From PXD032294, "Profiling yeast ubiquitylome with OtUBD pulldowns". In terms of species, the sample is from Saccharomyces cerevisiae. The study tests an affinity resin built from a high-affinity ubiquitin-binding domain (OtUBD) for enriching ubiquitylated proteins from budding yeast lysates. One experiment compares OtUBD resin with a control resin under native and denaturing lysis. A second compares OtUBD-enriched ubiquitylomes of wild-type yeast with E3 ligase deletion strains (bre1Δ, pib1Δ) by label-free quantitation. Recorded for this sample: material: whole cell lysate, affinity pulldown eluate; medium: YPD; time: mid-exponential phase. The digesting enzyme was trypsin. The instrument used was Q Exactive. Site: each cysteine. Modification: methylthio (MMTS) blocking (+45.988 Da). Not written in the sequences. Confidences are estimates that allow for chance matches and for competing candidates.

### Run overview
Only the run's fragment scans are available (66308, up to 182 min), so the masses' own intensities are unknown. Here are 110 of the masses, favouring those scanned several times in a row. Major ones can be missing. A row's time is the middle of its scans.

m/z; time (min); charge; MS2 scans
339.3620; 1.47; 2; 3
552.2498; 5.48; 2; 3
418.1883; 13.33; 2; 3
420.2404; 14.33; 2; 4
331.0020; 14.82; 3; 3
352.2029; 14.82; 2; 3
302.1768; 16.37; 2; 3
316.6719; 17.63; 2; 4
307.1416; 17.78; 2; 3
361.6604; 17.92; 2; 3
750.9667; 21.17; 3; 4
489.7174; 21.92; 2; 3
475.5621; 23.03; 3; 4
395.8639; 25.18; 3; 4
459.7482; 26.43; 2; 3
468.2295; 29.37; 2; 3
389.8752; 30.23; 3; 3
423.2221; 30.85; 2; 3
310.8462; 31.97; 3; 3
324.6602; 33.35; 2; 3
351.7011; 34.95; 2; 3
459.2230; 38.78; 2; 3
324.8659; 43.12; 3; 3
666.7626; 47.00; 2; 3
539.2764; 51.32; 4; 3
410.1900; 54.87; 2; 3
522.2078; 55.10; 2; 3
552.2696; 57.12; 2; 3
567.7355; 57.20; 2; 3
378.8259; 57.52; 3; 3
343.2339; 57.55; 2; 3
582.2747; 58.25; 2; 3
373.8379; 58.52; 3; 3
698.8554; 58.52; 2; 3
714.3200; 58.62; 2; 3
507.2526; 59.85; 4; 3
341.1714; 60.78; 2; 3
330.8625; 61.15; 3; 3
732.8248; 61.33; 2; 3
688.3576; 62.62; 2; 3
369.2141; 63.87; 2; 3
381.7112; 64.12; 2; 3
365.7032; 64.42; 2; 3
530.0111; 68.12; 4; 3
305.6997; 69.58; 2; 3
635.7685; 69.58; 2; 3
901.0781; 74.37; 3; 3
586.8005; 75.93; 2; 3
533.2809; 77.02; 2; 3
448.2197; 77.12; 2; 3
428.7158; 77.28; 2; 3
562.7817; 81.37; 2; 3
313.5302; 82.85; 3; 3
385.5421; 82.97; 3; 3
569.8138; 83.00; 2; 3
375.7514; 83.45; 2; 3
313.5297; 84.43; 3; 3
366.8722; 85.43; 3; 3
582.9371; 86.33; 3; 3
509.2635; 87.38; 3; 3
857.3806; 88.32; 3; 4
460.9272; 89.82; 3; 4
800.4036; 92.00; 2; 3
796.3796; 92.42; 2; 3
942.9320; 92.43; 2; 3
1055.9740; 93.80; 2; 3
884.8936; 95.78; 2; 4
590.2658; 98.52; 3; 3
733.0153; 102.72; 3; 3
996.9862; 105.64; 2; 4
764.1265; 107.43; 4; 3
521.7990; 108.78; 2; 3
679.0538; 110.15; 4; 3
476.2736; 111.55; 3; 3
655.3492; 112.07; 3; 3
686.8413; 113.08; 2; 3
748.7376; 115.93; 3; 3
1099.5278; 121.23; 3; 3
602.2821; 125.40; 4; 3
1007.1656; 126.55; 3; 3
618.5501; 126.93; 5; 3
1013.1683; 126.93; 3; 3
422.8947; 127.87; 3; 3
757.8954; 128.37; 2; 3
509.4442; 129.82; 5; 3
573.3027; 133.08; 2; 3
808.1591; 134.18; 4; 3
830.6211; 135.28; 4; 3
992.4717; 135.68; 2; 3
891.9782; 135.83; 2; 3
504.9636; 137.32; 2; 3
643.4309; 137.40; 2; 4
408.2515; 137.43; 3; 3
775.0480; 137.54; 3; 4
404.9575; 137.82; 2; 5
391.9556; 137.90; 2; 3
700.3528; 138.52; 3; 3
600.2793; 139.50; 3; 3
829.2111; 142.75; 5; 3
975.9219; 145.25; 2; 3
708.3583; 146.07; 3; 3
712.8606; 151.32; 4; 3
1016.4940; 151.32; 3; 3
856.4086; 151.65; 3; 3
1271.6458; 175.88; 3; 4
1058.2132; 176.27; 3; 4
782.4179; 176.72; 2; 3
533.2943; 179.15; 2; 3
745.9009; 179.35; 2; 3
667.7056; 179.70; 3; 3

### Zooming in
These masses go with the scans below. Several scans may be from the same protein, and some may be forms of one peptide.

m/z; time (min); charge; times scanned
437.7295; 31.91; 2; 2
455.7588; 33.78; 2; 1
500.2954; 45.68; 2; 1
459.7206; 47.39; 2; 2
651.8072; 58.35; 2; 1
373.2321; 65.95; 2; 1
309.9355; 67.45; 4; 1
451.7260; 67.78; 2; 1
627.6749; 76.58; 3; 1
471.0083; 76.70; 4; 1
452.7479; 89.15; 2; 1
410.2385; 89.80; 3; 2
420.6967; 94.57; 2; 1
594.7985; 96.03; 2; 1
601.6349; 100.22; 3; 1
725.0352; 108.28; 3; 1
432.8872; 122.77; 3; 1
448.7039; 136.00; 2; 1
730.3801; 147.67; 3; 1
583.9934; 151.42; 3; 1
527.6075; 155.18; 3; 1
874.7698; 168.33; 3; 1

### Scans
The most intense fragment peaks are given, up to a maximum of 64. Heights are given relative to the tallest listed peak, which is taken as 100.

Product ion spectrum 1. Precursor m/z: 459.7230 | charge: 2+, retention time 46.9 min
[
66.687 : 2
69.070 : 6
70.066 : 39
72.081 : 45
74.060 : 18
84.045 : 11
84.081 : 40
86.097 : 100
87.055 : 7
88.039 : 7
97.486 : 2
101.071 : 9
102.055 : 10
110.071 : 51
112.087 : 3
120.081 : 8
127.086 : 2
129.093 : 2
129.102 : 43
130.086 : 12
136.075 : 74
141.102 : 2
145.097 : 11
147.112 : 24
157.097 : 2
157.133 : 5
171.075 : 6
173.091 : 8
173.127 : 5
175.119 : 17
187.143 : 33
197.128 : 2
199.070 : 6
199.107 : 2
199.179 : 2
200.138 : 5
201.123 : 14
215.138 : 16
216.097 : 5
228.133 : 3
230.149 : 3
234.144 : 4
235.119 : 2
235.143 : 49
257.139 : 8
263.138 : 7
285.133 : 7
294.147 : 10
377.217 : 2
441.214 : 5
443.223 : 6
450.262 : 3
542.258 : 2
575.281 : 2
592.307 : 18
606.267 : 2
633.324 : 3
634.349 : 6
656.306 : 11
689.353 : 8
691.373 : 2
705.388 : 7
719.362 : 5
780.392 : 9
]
Assignments: 147.112 y1 | 294.147 y2 | 441.214 y3 | 542.258 y4 | 656.306 y5 | 263.138 b2 | 129.102 y1-H2O | 130.086 y1-NH3 | 230.149 y2-CH4SO | 377.217 y3-CH4SO | 592.307 y5-CH4SO | 691.373 y6-CH4SO | 235.143 a2 | 72.081 immonium V | 74.060 immonium T | 84.081 immonium K-NH3 | 87.055 immonium N | 120.081 immonium F | 136.075 immonium Y
Top candidate: YVNTFM(+15.99)K (confidence 0.99)

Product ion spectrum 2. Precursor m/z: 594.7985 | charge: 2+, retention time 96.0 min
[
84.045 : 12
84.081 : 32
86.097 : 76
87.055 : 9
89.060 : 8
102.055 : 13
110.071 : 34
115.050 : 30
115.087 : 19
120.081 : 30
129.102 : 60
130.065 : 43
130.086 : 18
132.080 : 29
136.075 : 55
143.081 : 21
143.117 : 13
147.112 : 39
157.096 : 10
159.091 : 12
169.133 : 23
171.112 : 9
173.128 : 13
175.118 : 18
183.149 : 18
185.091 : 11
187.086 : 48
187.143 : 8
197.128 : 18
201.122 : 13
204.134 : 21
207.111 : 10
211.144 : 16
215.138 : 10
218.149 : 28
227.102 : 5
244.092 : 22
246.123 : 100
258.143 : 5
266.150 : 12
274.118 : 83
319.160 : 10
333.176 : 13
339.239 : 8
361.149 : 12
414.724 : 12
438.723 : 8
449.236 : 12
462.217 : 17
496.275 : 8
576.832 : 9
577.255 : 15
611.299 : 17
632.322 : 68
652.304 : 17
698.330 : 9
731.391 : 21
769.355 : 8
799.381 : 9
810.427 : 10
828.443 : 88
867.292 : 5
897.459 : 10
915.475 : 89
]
Assignments: 147.112 y1 | 218.149 y2 | 333.176 y3 | 462.217 y4 | 632.322 y6 | 731.391 y7 | 828.443 y8 | 414.724 y8(2+) | 915.475 y9 | 274.118 b2 | 361.149 b3 | 129.102 y1-H2O | 130.086 y1-NH3 | 201.122 y2-NH3 | 810.427 y8-H2O | 897.459 y9-H2O | 449.236 y9-H2O(2+) | 246.123 a2 | 143.117 internal GL-CO | 157.096 internal VG | 169.133 internal PV-CO | 171.112 internal GL | 185.091 internal SP | 197.128 internal PV | 496.275 internal PVGLE | 611.299 internal PVGLED | 84.045 immonium E-H2O | 84.081 immonium K-NH3 | 86.097 immonium L/I | 102.055 immonium E | 159.091 immonium W
Top candidate: SWSPVGLEDAK (confidence 0.99)

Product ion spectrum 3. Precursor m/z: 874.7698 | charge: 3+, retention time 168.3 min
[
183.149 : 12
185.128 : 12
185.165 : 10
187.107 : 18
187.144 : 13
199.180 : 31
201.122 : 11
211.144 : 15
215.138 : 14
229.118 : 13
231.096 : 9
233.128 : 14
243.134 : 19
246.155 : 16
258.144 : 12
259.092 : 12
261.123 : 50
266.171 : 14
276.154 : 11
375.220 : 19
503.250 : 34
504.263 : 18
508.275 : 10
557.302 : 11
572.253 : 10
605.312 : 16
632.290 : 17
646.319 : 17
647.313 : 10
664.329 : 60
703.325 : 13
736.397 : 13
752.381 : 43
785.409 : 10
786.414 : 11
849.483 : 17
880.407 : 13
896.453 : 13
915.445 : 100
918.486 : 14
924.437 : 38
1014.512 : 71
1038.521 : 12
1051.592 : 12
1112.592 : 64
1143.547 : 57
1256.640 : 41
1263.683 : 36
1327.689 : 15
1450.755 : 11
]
Assignments: 276.154 y2 | 375.220 y3 | 504.263 y4 | 605.312 y5 | 752.381 y6 | 915.445 y7 | 1014.512 y8 | 1143.547 y9 | 1256.640 y10 | 1327.689 y11 | 664.329 b6 | 924.437 b8 | 258.144 y2-H2O | 646.319 b6-H2O | 896.453 a8 | 185.128 internal AL | 187.107 internal SV | 201.122 internal EV-CO | 215.138 internal IE-CO | 229.118 internal EV | 231.096 internal TE | 233.128 internal PY-CO | 243.134 internal IE | 259.092 internal EE | 261.123 internal PY | 503.250 internal PYIE | 632.290 internal PYIEE | 703.325 internal PYIEEA
Top candidate: SFKDSVPYIEEALEVYFTEVEK (confidence 0.99)

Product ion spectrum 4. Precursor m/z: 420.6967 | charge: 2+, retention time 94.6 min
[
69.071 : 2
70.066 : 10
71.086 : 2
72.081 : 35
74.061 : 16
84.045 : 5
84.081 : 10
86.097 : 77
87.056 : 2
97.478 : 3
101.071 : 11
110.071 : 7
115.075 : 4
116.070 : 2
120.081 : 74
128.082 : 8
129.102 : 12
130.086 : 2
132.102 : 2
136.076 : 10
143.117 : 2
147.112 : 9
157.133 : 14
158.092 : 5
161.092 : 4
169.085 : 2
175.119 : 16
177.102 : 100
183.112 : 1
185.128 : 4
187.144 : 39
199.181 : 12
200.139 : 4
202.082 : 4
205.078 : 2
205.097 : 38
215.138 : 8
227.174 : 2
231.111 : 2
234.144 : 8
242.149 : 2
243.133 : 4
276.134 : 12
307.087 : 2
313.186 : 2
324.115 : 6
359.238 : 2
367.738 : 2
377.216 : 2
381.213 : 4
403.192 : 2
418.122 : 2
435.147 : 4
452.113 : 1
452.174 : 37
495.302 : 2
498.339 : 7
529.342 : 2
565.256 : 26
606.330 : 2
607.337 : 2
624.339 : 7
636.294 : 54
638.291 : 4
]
Assignments: 175.119 y1 | 324.115 y2 | 452.174 y3 | 565.256 y4 | 636.294 y5 | 205.097 b2 | 276.134 b3 | 158.092 y1-NH3 | 307.087 y2-NH3 | 435.147 y3-NH3 | 177.102 a2 | 157.133 internal AI-CO | 185.128 internal AI | 242.149 internal IQ | 313.186 internal AIQ | 84.045 immonium Q-NH3 | 86.097 immonium L/I | 101.071 immonium Q | 120.081 immonium F
Top candidate: GFAIQCR (confidence 0.99)

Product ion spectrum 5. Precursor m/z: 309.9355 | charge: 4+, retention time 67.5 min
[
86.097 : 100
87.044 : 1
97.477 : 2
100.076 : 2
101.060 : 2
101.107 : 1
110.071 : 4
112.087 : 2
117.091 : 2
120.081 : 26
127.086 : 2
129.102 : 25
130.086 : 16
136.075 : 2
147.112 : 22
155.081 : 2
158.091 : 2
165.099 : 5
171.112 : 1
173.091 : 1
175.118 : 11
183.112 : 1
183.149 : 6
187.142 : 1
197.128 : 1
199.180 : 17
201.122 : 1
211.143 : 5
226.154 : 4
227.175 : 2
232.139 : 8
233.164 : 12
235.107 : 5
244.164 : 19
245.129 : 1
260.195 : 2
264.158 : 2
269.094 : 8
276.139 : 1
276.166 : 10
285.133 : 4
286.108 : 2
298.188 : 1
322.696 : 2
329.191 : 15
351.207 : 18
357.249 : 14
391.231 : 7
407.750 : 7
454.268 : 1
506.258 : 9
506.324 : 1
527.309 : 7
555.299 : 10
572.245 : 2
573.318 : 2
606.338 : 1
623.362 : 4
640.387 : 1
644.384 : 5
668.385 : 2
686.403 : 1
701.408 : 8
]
Assignments: 175.118 y1 | 232.139 y2 | 329.191 y3 | 165.099 y3(2+) | 226.154 b2 | 623.362 b5 | 158.091 y1-NH3 | 606.338 b5-NH3 | 101.107 a1 | 86.097 immonium L/I | 110.071 immonium H | 112.087 immonium R-NH3 | 120.081 immonium F
Top candidate: KPHFIIATPGR (confidence 0.95)

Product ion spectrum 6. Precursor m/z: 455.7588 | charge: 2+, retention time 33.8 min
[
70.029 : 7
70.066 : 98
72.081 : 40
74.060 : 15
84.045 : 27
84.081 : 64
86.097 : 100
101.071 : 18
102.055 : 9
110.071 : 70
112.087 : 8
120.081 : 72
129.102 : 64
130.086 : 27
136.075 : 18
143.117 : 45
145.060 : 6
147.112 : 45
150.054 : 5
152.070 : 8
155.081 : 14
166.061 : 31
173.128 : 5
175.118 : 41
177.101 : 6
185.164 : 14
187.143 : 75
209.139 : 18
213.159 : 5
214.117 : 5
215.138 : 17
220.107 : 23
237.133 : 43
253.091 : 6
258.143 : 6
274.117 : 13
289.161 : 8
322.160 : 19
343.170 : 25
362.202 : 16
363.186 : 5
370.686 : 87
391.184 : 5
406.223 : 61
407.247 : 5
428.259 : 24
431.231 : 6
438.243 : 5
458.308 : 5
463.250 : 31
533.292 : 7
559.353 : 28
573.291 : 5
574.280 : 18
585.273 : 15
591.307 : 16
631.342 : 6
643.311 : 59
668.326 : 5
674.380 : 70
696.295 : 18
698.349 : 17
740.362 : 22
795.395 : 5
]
Assignments: 175.118 y1 | 458.308 y4 | 559.353 y5 | 674.380 y6 | 406.223 y7(2+) | 237.133 b2 | 209.139 a2 | 72.081 immonium V | 74.060 immonium T | 86.097 immonium L/I | 110.071 immonium H | 112.087 immonium R-NH3
Top candidate: VHDTAVIR (confidence 0.98)

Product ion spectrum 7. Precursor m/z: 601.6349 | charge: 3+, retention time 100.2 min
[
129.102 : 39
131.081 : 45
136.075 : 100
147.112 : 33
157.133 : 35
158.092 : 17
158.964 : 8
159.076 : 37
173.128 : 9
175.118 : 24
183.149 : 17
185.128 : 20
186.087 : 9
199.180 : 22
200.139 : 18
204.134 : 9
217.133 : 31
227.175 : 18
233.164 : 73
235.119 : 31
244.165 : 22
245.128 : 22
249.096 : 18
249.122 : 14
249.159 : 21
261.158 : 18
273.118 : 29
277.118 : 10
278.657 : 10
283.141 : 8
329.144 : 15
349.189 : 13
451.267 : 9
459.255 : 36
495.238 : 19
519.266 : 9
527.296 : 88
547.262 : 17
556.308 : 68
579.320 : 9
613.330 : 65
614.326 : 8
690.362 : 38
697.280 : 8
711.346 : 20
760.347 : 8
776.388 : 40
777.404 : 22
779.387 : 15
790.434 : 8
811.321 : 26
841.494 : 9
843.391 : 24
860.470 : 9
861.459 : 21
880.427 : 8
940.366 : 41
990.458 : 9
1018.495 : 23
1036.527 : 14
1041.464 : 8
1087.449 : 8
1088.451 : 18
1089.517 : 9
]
Assignments: 147.112 y1 | 204.134 y2 | 459.255 y5 | 556.308 y6 | 278.657 y6(2+) | 613.330 y7 | 776.388 y8 | 1036.527 y10 | 159.076 b2 | 273.118 b3 | 880.427 b8 | 129.102 y1-H2O | 131.081 a2 | 245.128 a3 | 495.238 internal LPHM(+15.99) | 136.075 immonium Y
Top candidate: SANLPHM(+15.99)LFYGPPGTGK (confidence 0.99)

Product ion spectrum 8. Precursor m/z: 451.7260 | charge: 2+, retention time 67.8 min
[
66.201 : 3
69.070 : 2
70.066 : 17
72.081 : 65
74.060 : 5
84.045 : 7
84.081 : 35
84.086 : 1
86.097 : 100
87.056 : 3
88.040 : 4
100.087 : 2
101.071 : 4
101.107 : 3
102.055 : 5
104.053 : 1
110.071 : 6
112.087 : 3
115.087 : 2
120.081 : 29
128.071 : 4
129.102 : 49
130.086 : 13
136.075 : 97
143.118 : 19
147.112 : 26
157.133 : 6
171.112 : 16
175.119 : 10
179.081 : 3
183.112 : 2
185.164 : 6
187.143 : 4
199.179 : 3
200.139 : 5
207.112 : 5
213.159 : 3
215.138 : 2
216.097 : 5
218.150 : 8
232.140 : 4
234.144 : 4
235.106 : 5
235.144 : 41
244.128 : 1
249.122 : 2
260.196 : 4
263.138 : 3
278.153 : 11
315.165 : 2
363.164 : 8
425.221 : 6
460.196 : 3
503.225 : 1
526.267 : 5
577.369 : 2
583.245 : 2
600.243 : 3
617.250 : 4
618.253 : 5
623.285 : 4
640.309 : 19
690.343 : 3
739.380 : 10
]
Against scan 1, this peptide measures about 15.99 Da lighter. Recurring here: that scan's b2 and y1. Shifted by that mass: that scan's y2 to 278.153, y3 to 425.221, y4 to 526.267, y5 to 640.309.
Assignments: 147.112 y1 | 278.153 y2 | 425.221 y3 | 526.267 y4 | 640.309 y5 | 739.380 y6 | 263.138 b2 | 129.102 y1-H2O | 130.086 y1-NH3 | 623.285 y5-NH3 | 235.144 a2 | 216.097 internal NT | 249.122 internal TF | 315.165 internal VNT | 363.164 internal NTF | 72.081 immonium V | 74.060 immonium T | 84.081 immonium K-NH3 | 87.056 immonium N | 101.107 immonium K | 104.053 immonium M | 120.081 immonium F | 136.075 immonium Y
Top candidate: YVNTFMK (confidence 0.99)

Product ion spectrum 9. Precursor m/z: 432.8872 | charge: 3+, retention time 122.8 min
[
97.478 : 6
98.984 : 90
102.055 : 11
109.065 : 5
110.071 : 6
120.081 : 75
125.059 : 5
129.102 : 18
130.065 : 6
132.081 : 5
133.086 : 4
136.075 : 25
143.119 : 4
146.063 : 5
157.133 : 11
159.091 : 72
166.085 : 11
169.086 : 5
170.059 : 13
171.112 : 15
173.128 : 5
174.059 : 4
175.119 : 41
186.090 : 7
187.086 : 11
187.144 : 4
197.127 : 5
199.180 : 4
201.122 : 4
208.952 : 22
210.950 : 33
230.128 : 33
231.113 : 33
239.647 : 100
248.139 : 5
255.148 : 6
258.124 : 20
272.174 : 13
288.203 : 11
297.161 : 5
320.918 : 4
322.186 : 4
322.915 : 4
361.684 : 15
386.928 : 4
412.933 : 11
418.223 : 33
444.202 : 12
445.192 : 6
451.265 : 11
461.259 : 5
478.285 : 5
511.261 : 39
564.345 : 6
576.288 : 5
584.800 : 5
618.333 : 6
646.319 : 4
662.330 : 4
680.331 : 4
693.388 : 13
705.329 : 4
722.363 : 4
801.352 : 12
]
Assignments: 175.119 y1 | 478.285 y3 | 239.647 y3(2+) | 297.161 y4(2+) | 722.363 y5 | 361.684 y5(2+) | 418.223 y6(2+) | 511.261 y7(2+) | 584.800 y8(2+) | 461.259 y3-NH3 | 576.288 y4-NH3 | 705.329 y5-NH3 | 258.124 b2-H2O | 444.202 b3-H2O | 445.192 b3-NH3 | 801.352 b6-H2O | 248.139 a2 | 102.055 immonium E | 120.081 immonium F | 159.091 immonium W
Top candidate: QFWLEDFRR (confidence 0.99)

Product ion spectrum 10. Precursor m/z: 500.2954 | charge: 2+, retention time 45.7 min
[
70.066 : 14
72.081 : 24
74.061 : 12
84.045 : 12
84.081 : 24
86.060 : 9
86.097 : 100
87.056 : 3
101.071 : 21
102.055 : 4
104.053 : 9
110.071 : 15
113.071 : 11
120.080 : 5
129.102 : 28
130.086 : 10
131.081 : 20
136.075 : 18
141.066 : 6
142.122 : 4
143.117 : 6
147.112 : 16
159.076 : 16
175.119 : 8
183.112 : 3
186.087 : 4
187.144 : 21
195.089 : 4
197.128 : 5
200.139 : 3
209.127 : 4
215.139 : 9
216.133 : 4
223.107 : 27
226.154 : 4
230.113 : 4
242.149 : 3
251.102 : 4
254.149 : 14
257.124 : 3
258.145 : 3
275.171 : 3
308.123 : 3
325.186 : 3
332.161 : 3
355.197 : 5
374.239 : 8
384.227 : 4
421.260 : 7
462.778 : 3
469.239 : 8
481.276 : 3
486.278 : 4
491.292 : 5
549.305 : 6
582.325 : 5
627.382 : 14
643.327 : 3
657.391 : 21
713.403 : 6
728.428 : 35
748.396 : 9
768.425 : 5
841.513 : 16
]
Assignments: 147.112 y1 | 275.171 y2 | 657.391 y6 | 215.139 b2 | 129.102 y1-H2O | 130.086 y1-NH3 | 258.145 y2-NH3 | 768.425 y7-NH3 | 384.227 y7-H2O(2+) | 197.128 b2-H2O | 325.186 b3-H2O | 187.144 a2 | 491.292 precursor-H2O(2+) | 70.066 immonium P | 74.061 immonium T | 84.045 immonium Q-NH3 | 84.081 immonium K-NH3 | 86.097 immonium L/I | 101.071 immonium Q
Top candidate: ITQPTAIQK (confidence 0.98)

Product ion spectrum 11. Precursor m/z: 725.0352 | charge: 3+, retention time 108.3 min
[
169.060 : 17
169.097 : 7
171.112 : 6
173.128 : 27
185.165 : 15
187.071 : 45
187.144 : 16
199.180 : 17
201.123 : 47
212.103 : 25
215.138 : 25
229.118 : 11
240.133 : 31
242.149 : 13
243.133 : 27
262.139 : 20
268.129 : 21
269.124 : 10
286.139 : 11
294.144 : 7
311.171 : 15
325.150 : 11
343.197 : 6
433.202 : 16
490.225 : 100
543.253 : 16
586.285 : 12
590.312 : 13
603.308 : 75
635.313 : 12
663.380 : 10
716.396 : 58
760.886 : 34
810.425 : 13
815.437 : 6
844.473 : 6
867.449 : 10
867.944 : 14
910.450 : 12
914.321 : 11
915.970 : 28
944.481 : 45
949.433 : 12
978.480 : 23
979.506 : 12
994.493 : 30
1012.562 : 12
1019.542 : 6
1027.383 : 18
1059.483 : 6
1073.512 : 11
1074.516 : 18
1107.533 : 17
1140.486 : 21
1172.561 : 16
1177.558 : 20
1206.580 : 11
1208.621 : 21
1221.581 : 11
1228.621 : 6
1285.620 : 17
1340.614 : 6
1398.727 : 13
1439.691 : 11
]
Assignments: 262.139 y2 | 433.202 y4 | 490.225 y5 | 603.308 y6 | 716.396 y7 | 760.886 y14(2+) | 810.425 y15(2+) | 867.449 y16(2+) | 915.970 y17(2+) | 944.481 y18(2+) | 187.071 b2 | 286.139 b3 | 586.285 y6-NH3 | 169.060 b2-H2O | 268.129 b3-H2O | 325.150 b4-H2O | 635.313 b7-H2O | 1177.558 b12-H2O | 1340.614 b13-H2O | 1439.691 b14-H2O | 171.112 internal IG | 212.103 internal PN | 269.124 internal GPN | 311.171 internal PNV | 867.944 y16(2+) iso1
Top candidate: EGVGPNVGDRVDYVIIGGNDK (confidence 0.99)

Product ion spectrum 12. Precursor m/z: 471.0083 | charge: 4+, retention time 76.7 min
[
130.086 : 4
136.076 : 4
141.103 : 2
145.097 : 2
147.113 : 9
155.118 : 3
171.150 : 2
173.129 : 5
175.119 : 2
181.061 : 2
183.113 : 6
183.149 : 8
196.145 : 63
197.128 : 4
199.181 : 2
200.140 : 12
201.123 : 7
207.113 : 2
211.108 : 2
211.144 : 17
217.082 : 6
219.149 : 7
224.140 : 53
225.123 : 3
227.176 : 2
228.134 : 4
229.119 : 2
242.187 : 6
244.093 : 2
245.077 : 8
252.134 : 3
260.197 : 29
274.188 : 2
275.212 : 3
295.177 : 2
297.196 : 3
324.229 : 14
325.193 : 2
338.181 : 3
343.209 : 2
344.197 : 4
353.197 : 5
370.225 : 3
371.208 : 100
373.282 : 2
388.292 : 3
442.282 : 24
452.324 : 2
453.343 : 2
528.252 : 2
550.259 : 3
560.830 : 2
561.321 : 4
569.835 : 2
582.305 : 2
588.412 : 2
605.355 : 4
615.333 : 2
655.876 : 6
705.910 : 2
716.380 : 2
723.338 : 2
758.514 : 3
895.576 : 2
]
Assignments: 147.113 y1 | 275.212 y2 | 388.292 y3 | 588.412 y5 | 758.514 y7 | 895.576 y8 | 569.835 y10(2+) | 605.355 y11(2+) | 655.876 y12(2+) | 228.134 b2 | 130.086 y1-NH3 | 560.830 y10-H2O(2+) | 561.321 y10-NH3(2+) | 211.108 b2-NH3 | 200.140 a2
Top candidate: NLDEVTAQDHAVTVLKK (confidence 0.90)

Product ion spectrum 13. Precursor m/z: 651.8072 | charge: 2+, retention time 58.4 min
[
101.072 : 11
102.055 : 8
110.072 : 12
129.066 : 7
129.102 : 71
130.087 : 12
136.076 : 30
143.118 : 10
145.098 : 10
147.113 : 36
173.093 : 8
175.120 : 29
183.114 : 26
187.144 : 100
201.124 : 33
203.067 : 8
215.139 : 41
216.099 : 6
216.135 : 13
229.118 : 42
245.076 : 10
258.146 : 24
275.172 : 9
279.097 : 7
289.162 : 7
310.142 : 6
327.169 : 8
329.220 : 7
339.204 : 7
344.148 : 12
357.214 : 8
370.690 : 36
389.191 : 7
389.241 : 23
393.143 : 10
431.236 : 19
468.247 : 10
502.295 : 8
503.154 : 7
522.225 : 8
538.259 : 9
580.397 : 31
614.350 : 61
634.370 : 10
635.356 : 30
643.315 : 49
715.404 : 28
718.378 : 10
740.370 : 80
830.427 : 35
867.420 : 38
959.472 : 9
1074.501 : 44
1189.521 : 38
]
Assignments: 147.113 y1 | 389.241 y3 | 614.350 y5 | 715.404 y6 | 830.427 y7 | 959.472 y8 | 1074.501 y9 | 1189.521 y10 | 229.118 b2 | 344.148 b3 | 129.102 y1-H2O | 130.087 y1-NH3 | 258.146 y2-H2O | 201.124 a2 | 327.169 internal TPQ | 339.204 internal PQL | 468.247 internal PQLE | 101.072 immonium Q | 102.055 immonium E
Top candidate: IDDEDTPQLEK (confidence 0.99)

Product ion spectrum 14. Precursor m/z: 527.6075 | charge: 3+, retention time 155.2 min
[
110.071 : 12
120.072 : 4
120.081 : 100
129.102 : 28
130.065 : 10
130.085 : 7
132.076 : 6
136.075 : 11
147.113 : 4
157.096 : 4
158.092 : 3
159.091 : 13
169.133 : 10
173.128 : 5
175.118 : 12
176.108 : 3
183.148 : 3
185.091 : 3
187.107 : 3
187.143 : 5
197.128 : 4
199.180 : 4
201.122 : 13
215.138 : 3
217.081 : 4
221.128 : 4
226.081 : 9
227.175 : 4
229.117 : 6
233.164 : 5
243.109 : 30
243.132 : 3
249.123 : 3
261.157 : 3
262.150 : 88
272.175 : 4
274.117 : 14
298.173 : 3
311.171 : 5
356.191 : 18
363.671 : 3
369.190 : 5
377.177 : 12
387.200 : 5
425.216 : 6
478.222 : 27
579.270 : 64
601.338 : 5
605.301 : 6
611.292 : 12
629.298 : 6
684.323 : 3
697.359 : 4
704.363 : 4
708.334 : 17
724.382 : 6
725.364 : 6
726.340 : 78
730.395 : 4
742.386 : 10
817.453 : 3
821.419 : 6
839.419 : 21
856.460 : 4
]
Assignments: 175.118 y1 | 262.150 y2 | 377.177 y3 | 478.222 y4 | 579.270 y5 | 726.340 y6 | 363.671 y6(2+) | 839.419 y7 | 243.109 b2 | 356.191 b3 | 629.298 b5 | 742.386 b6 | 158.092 y1-NH3 | 708.334 y6-H2O | 821.419 y7-H2O | 226.081 b2-NH3 | 425.216 b4-H2O | 611.292 b5-H2O | 724.382 b6-H2O | 725.364 b6-NH3 | 173.128 internal IS-CO | 199.180 internal LL-CO | 201.122 internal IS | 217.081 internal TD | 221.128 internal FT-CO | 227.175 internal LL | 233.164 internal LF-CO | 249.123 internal FT | 261.157 internal LF | 274.117 internal SW | 369.190 internal ISW-H2O | 387.200 internal ISW | 120.081 immonium F | 159.091 immonium W
Top candidate: NQISWLLFTTDSR (confidence 0.99)

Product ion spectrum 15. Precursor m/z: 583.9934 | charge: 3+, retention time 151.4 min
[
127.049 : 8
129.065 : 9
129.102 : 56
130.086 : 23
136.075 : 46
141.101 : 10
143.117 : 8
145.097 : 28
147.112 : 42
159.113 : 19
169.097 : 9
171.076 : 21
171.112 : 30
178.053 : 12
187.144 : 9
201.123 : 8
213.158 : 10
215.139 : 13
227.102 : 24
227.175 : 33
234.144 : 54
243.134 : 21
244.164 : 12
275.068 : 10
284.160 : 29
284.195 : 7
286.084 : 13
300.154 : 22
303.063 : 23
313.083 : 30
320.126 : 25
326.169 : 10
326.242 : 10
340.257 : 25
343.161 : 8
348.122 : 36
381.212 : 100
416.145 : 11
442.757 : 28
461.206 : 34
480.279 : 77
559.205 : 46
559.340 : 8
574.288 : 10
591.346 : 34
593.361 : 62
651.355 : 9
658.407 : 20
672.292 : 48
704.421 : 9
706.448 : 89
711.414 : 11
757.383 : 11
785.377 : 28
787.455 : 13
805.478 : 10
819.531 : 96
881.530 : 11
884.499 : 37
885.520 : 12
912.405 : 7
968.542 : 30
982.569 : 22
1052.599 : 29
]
Assignments: no assignments
Top candidate: not identified

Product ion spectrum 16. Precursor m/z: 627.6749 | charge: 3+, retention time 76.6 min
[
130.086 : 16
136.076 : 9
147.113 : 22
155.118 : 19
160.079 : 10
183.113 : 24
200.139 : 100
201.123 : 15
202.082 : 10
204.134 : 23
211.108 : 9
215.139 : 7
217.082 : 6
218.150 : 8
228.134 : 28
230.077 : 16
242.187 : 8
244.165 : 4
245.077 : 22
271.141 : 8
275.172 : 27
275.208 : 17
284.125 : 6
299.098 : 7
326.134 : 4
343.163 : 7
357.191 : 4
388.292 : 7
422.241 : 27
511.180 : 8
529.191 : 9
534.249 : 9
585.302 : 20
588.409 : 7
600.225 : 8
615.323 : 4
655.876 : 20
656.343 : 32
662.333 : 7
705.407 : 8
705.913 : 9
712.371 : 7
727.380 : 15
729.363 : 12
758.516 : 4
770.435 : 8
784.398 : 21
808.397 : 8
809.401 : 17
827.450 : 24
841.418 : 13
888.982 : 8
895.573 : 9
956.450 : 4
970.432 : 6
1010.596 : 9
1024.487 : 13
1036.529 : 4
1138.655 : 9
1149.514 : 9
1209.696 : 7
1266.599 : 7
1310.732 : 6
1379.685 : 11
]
Same neutral mass as scan 12, at another charge and at about the same time. The peaks in common include scan 12's b2, y1, y2, y3, y5, y7, y8 and y12(2+).
Assignments: 147.113 y1 | 275.208 y2 | 388.292 y3 | 588.409 y5 | 758.516 y7 | 895.573 y8 | 1010.596 y9 | 1138.655 y10 | 1209.696 y11 | 1310.732 y12 | 655.876 y12(2+) | 705.407 y13(2+) | 827.450 y15(2+) | 228.134 b2 | 343.163 b3 | 130.086 y1-NH3 | 211.108 b2-NH3 | 326.134 b3-NH3 | 200.139 a2 | 705.913 y13(2+) iso1
Top candidate: NLDEVTAQDHAVTVLKK (confidence 0.99)

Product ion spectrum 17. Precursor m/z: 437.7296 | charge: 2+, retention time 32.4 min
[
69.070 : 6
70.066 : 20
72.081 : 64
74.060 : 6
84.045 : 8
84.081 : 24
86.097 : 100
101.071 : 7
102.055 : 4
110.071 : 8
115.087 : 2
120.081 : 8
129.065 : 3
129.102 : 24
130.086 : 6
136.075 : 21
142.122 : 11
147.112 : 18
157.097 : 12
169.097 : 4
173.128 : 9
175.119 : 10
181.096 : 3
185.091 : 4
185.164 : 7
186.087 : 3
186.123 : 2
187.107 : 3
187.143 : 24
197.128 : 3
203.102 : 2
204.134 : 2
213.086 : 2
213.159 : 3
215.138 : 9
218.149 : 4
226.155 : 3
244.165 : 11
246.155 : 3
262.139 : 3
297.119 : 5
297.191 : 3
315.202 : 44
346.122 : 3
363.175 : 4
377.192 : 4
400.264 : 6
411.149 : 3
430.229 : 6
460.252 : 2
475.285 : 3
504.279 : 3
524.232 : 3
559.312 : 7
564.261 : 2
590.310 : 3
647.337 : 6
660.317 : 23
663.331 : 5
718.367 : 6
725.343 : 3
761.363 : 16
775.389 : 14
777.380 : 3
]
Assignments: 147.112 y1 | 218.149 y2 | 315.202 y3 | 430.229 y4 | 660.317 y6 | 761.363 y7 | 215.138 b2 | 129.102 y1-H2O | 130.086 y1-NH3 | 297.191 y3-H2O | 197.128 b2-H2O | 187.143 a2 | 169.097 internal PA | 185.091 internal DP-CO | 203.102 internal TT | 213.086 internal DP | 346.122 internal TED | 70.066 immonium P | 74.060 immonium T | 84.045 immonium E-H2O | 84.081 immonium K-NH3 | 86.097 immonium L/I | 102.055 immonium E
Top candidate: ITTEDPAK (confidence 0.99)

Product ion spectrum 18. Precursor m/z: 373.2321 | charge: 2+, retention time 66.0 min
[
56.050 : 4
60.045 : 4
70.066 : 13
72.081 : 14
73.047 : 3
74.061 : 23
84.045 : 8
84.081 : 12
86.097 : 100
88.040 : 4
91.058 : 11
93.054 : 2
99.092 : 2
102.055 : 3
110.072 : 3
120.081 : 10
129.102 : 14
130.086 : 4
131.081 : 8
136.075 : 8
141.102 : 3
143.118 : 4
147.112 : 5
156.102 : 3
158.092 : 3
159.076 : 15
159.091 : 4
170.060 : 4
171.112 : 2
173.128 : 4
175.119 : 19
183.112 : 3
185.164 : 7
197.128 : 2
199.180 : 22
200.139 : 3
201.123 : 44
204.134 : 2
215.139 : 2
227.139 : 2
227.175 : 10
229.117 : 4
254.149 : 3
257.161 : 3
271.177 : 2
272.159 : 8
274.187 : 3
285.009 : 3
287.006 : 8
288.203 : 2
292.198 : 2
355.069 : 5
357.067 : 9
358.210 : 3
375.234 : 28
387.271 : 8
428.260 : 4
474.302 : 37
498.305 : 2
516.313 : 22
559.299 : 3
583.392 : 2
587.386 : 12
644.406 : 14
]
Assignments: 175.119 y1 | 274.187 y2 | 387.271 y3 | 474.302 y4 | 201.123 b2 | 272.159 b3 | 158.092 y1-NH3 | 257.161 y2-NH3 | 183.112 b2-H2O | 254.149 b3-H2O | 60.045 a1 | 173.128 a2 | 131.081 internal AS-CO | 159.076 internal AS | 72.081 immonium V | 86.097 immonium L/I
Top candidate: SLASLVR (confidence 0.98)

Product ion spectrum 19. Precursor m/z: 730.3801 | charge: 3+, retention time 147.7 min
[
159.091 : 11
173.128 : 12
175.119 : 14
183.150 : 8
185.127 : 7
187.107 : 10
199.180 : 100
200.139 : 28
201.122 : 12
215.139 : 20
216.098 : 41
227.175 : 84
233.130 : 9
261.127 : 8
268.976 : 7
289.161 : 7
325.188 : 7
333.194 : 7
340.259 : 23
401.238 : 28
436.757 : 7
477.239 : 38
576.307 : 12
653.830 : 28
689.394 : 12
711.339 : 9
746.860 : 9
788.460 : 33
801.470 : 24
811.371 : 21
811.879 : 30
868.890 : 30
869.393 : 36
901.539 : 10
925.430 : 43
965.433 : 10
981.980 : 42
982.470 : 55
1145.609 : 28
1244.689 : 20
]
Assignments: 175.119 y1 | 801.470 y7 | 401.238 y7(2+) | 653.830 y12(2+) | 711.339 y13(2+) | 746.860 y14(2+) | 868.890 y16(2+) | 925.430 y17(2+) | 981.980 y18(2+) | 227.175 b2 | 340.259 b3 | 199.180 a2 | 185.127 internal AL | 216.098 internal QS | 869.393 y16(2+) iso1
Top candidate: IIILDEADSMTADAQSALRR (confidence 0.90)

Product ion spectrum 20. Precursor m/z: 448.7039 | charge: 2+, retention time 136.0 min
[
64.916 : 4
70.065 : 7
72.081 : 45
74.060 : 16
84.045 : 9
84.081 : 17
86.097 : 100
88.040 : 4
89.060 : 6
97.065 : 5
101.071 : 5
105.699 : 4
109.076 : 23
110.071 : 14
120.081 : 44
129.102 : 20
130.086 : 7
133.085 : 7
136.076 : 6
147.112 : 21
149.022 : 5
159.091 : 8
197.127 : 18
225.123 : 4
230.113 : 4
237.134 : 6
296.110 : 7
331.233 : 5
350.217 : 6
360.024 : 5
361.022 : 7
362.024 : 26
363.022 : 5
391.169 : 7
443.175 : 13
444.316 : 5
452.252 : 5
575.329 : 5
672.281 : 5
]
Assignments: 147.112 y1 | 296.110 y2 | 443.175 y3 | 672.281 y5 | 225.123 b2 | 129.102 y1-H2O | 130.086 y1-NH3 | 84.045 a1 | 197.127 a2 | 230.113 internal TQ | 74.060 immonium T | 84.081 immonium K-NH3 | 86.097 immonium L/I | 101.071 immonium Q | 120.081 immonium F
Top candidate: (-17.03)-QLTQFCK (confidence 0.60)

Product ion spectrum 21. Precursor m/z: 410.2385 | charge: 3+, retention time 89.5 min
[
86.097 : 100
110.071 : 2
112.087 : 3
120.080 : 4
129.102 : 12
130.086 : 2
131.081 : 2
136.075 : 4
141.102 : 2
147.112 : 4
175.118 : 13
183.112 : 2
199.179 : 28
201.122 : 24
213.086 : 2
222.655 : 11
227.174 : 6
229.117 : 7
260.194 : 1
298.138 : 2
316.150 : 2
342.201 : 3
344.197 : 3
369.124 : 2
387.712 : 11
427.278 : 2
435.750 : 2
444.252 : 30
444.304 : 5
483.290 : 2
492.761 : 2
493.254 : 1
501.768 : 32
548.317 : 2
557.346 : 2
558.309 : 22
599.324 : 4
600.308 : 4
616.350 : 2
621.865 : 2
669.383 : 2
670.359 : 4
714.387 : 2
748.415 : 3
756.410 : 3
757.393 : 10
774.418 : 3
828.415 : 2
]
Assignments: 175.118 y1 | 444.304 y3 | 222.655 y3(2+) | 616.350 y5 | 344.197 y6(2+) | 774.418 y7 | 387.712 y7(2+) | 444.252 y8(2+) | 501.768 y9(2+) | 558.309 y10(2+) | 227.174 b2 | 342.201 b3 | 427.278 y3-NH3 | 599.324 y5-NH3 | 670.359 y6-NH3 | 756.410 y7-H2O | 757.393 y7-NH3 | 492.761 y9-H2O(2+) | 493.254 y9-NH3(2+) | 199.179 a2 | 183.112 internal IS-H2O | 201.122 internal IS | 229.117 internal LD | 298.138 internal DIS-H2O | 316.150 internal DIS | 86.097 immonium L/I | 112.087 immonium R-NH3
Top candidate: ILDISAGDLRR (confidence 0.99)

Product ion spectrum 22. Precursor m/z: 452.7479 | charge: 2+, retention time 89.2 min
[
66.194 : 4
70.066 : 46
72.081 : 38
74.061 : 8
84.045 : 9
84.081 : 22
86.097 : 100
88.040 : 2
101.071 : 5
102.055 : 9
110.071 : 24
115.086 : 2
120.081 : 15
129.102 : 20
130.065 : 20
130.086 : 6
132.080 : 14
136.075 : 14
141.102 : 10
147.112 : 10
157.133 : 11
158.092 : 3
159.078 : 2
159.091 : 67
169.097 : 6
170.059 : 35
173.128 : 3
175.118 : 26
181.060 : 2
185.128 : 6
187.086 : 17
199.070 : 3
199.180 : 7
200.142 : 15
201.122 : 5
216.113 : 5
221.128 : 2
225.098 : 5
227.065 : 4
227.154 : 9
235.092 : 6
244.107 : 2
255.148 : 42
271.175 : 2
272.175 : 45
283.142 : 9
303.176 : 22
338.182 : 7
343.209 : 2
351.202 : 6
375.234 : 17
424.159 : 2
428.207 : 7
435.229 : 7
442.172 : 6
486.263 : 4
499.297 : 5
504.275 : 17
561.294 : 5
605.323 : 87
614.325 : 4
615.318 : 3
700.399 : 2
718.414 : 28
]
Assignments: 175.118 y1 | 375.234 y3 | 504.275 y4 | 605.323 y5 | 718.414 y6 | 158.092 y1-NH3 | 271.175 y2-NH3 | 486.263 y4-H2O | 700.399 y6-H2O | 272.175 a2 | 173.128 internal SL-CO | 201.122 internal SL | 74.061 immonium T | 84.045 immonium E-H2O | 86.097 immonium L/I | 102.055 immonium E | 159.091 immonium W
Top candidate: WLTESLR (confidence 0.99)

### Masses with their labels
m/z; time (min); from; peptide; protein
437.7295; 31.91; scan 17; ITTEDPAK; PYC1
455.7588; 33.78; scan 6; VHDTAVIR; DBP8
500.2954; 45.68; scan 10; ITQPTAIQK; DBP8
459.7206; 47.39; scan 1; YVNTFM(+15.99)K; RFC2
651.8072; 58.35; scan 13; IDDEDTPQLEK; POL3
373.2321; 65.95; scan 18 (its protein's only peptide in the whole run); SLASLVR; YFH1 (rests on one peptide)
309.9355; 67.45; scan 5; KPHFIIATPGR; DBP8
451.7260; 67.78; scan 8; YVNTFMK; RFC2
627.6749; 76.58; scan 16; NLDEVTAQDHAVTVLKK; RFC2
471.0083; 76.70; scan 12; NLDEVTAQDHAVTVLKK; RFC2
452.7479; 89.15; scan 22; WLTESLR; DBP8
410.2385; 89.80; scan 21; ILDISAGDLRR; RFC2
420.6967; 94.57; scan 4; GFAIQCR; PYC1
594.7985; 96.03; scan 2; SWSPVGLEDAK; COS6 (or a close relative)
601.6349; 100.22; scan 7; SANLPHM(+15.99)LFYGPPGTGK; RFC2
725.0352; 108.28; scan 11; EGVGPNVGDRVDYVIIGGNDK; POL3
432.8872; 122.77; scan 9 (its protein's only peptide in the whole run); QFWLEDFRR; HMX1 (rests on one peptide)
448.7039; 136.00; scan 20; (-17.03)-QLTQFCK (uncertain); COS6 (or a close relative), if the peptide is right
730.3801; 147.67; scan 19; IIILDEADSMTADAQSALRR; RFC2
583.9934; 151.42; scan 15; unknown; -
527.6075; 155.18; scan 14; NQISWLLFTTDSR; RFC2
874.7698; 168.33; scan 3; SFKDSVPYIEEALEVYFTEVEK; COS6

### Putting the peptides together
- Scans 1, 7, 8, 12, 14, 16, 19 and 21: 6 peptides of Replication factor C subunit 2 (RFC2, P40348). These scans cover residues 35-51, 55-71, 136-155, 220-230, 286-292 and 320-332 of its 353 residues.
- Scans 2 and 3: 2 peptides of Protein COS6 (COS6, P53344). These scans cover residues 175-196 and 206-216 of its 381 residues. 1 of the peptides could also come from a close relative. Scan 20 may belong here too.
- Scans 4 and 17: 2 peptides of Pyruvate carboxylase 1 (PYC1, P11154). These scans cover residues 355-369 of its 1178 residues.
- Scans 5, 6, 10 and 22: 4 peptides of ATP-dependent RNA helicase DBP8 (DBP8, P38719). These scans cover residues 12-18, 22-30, 120-130 and 383-390 of its 431 residues.
- Scans 11 and 13: 2 peptides of DNA polymerase delta catalytic subunit (POL3, P15436). These scans cover residues 14-24 and 914-934 of its 1097 residues.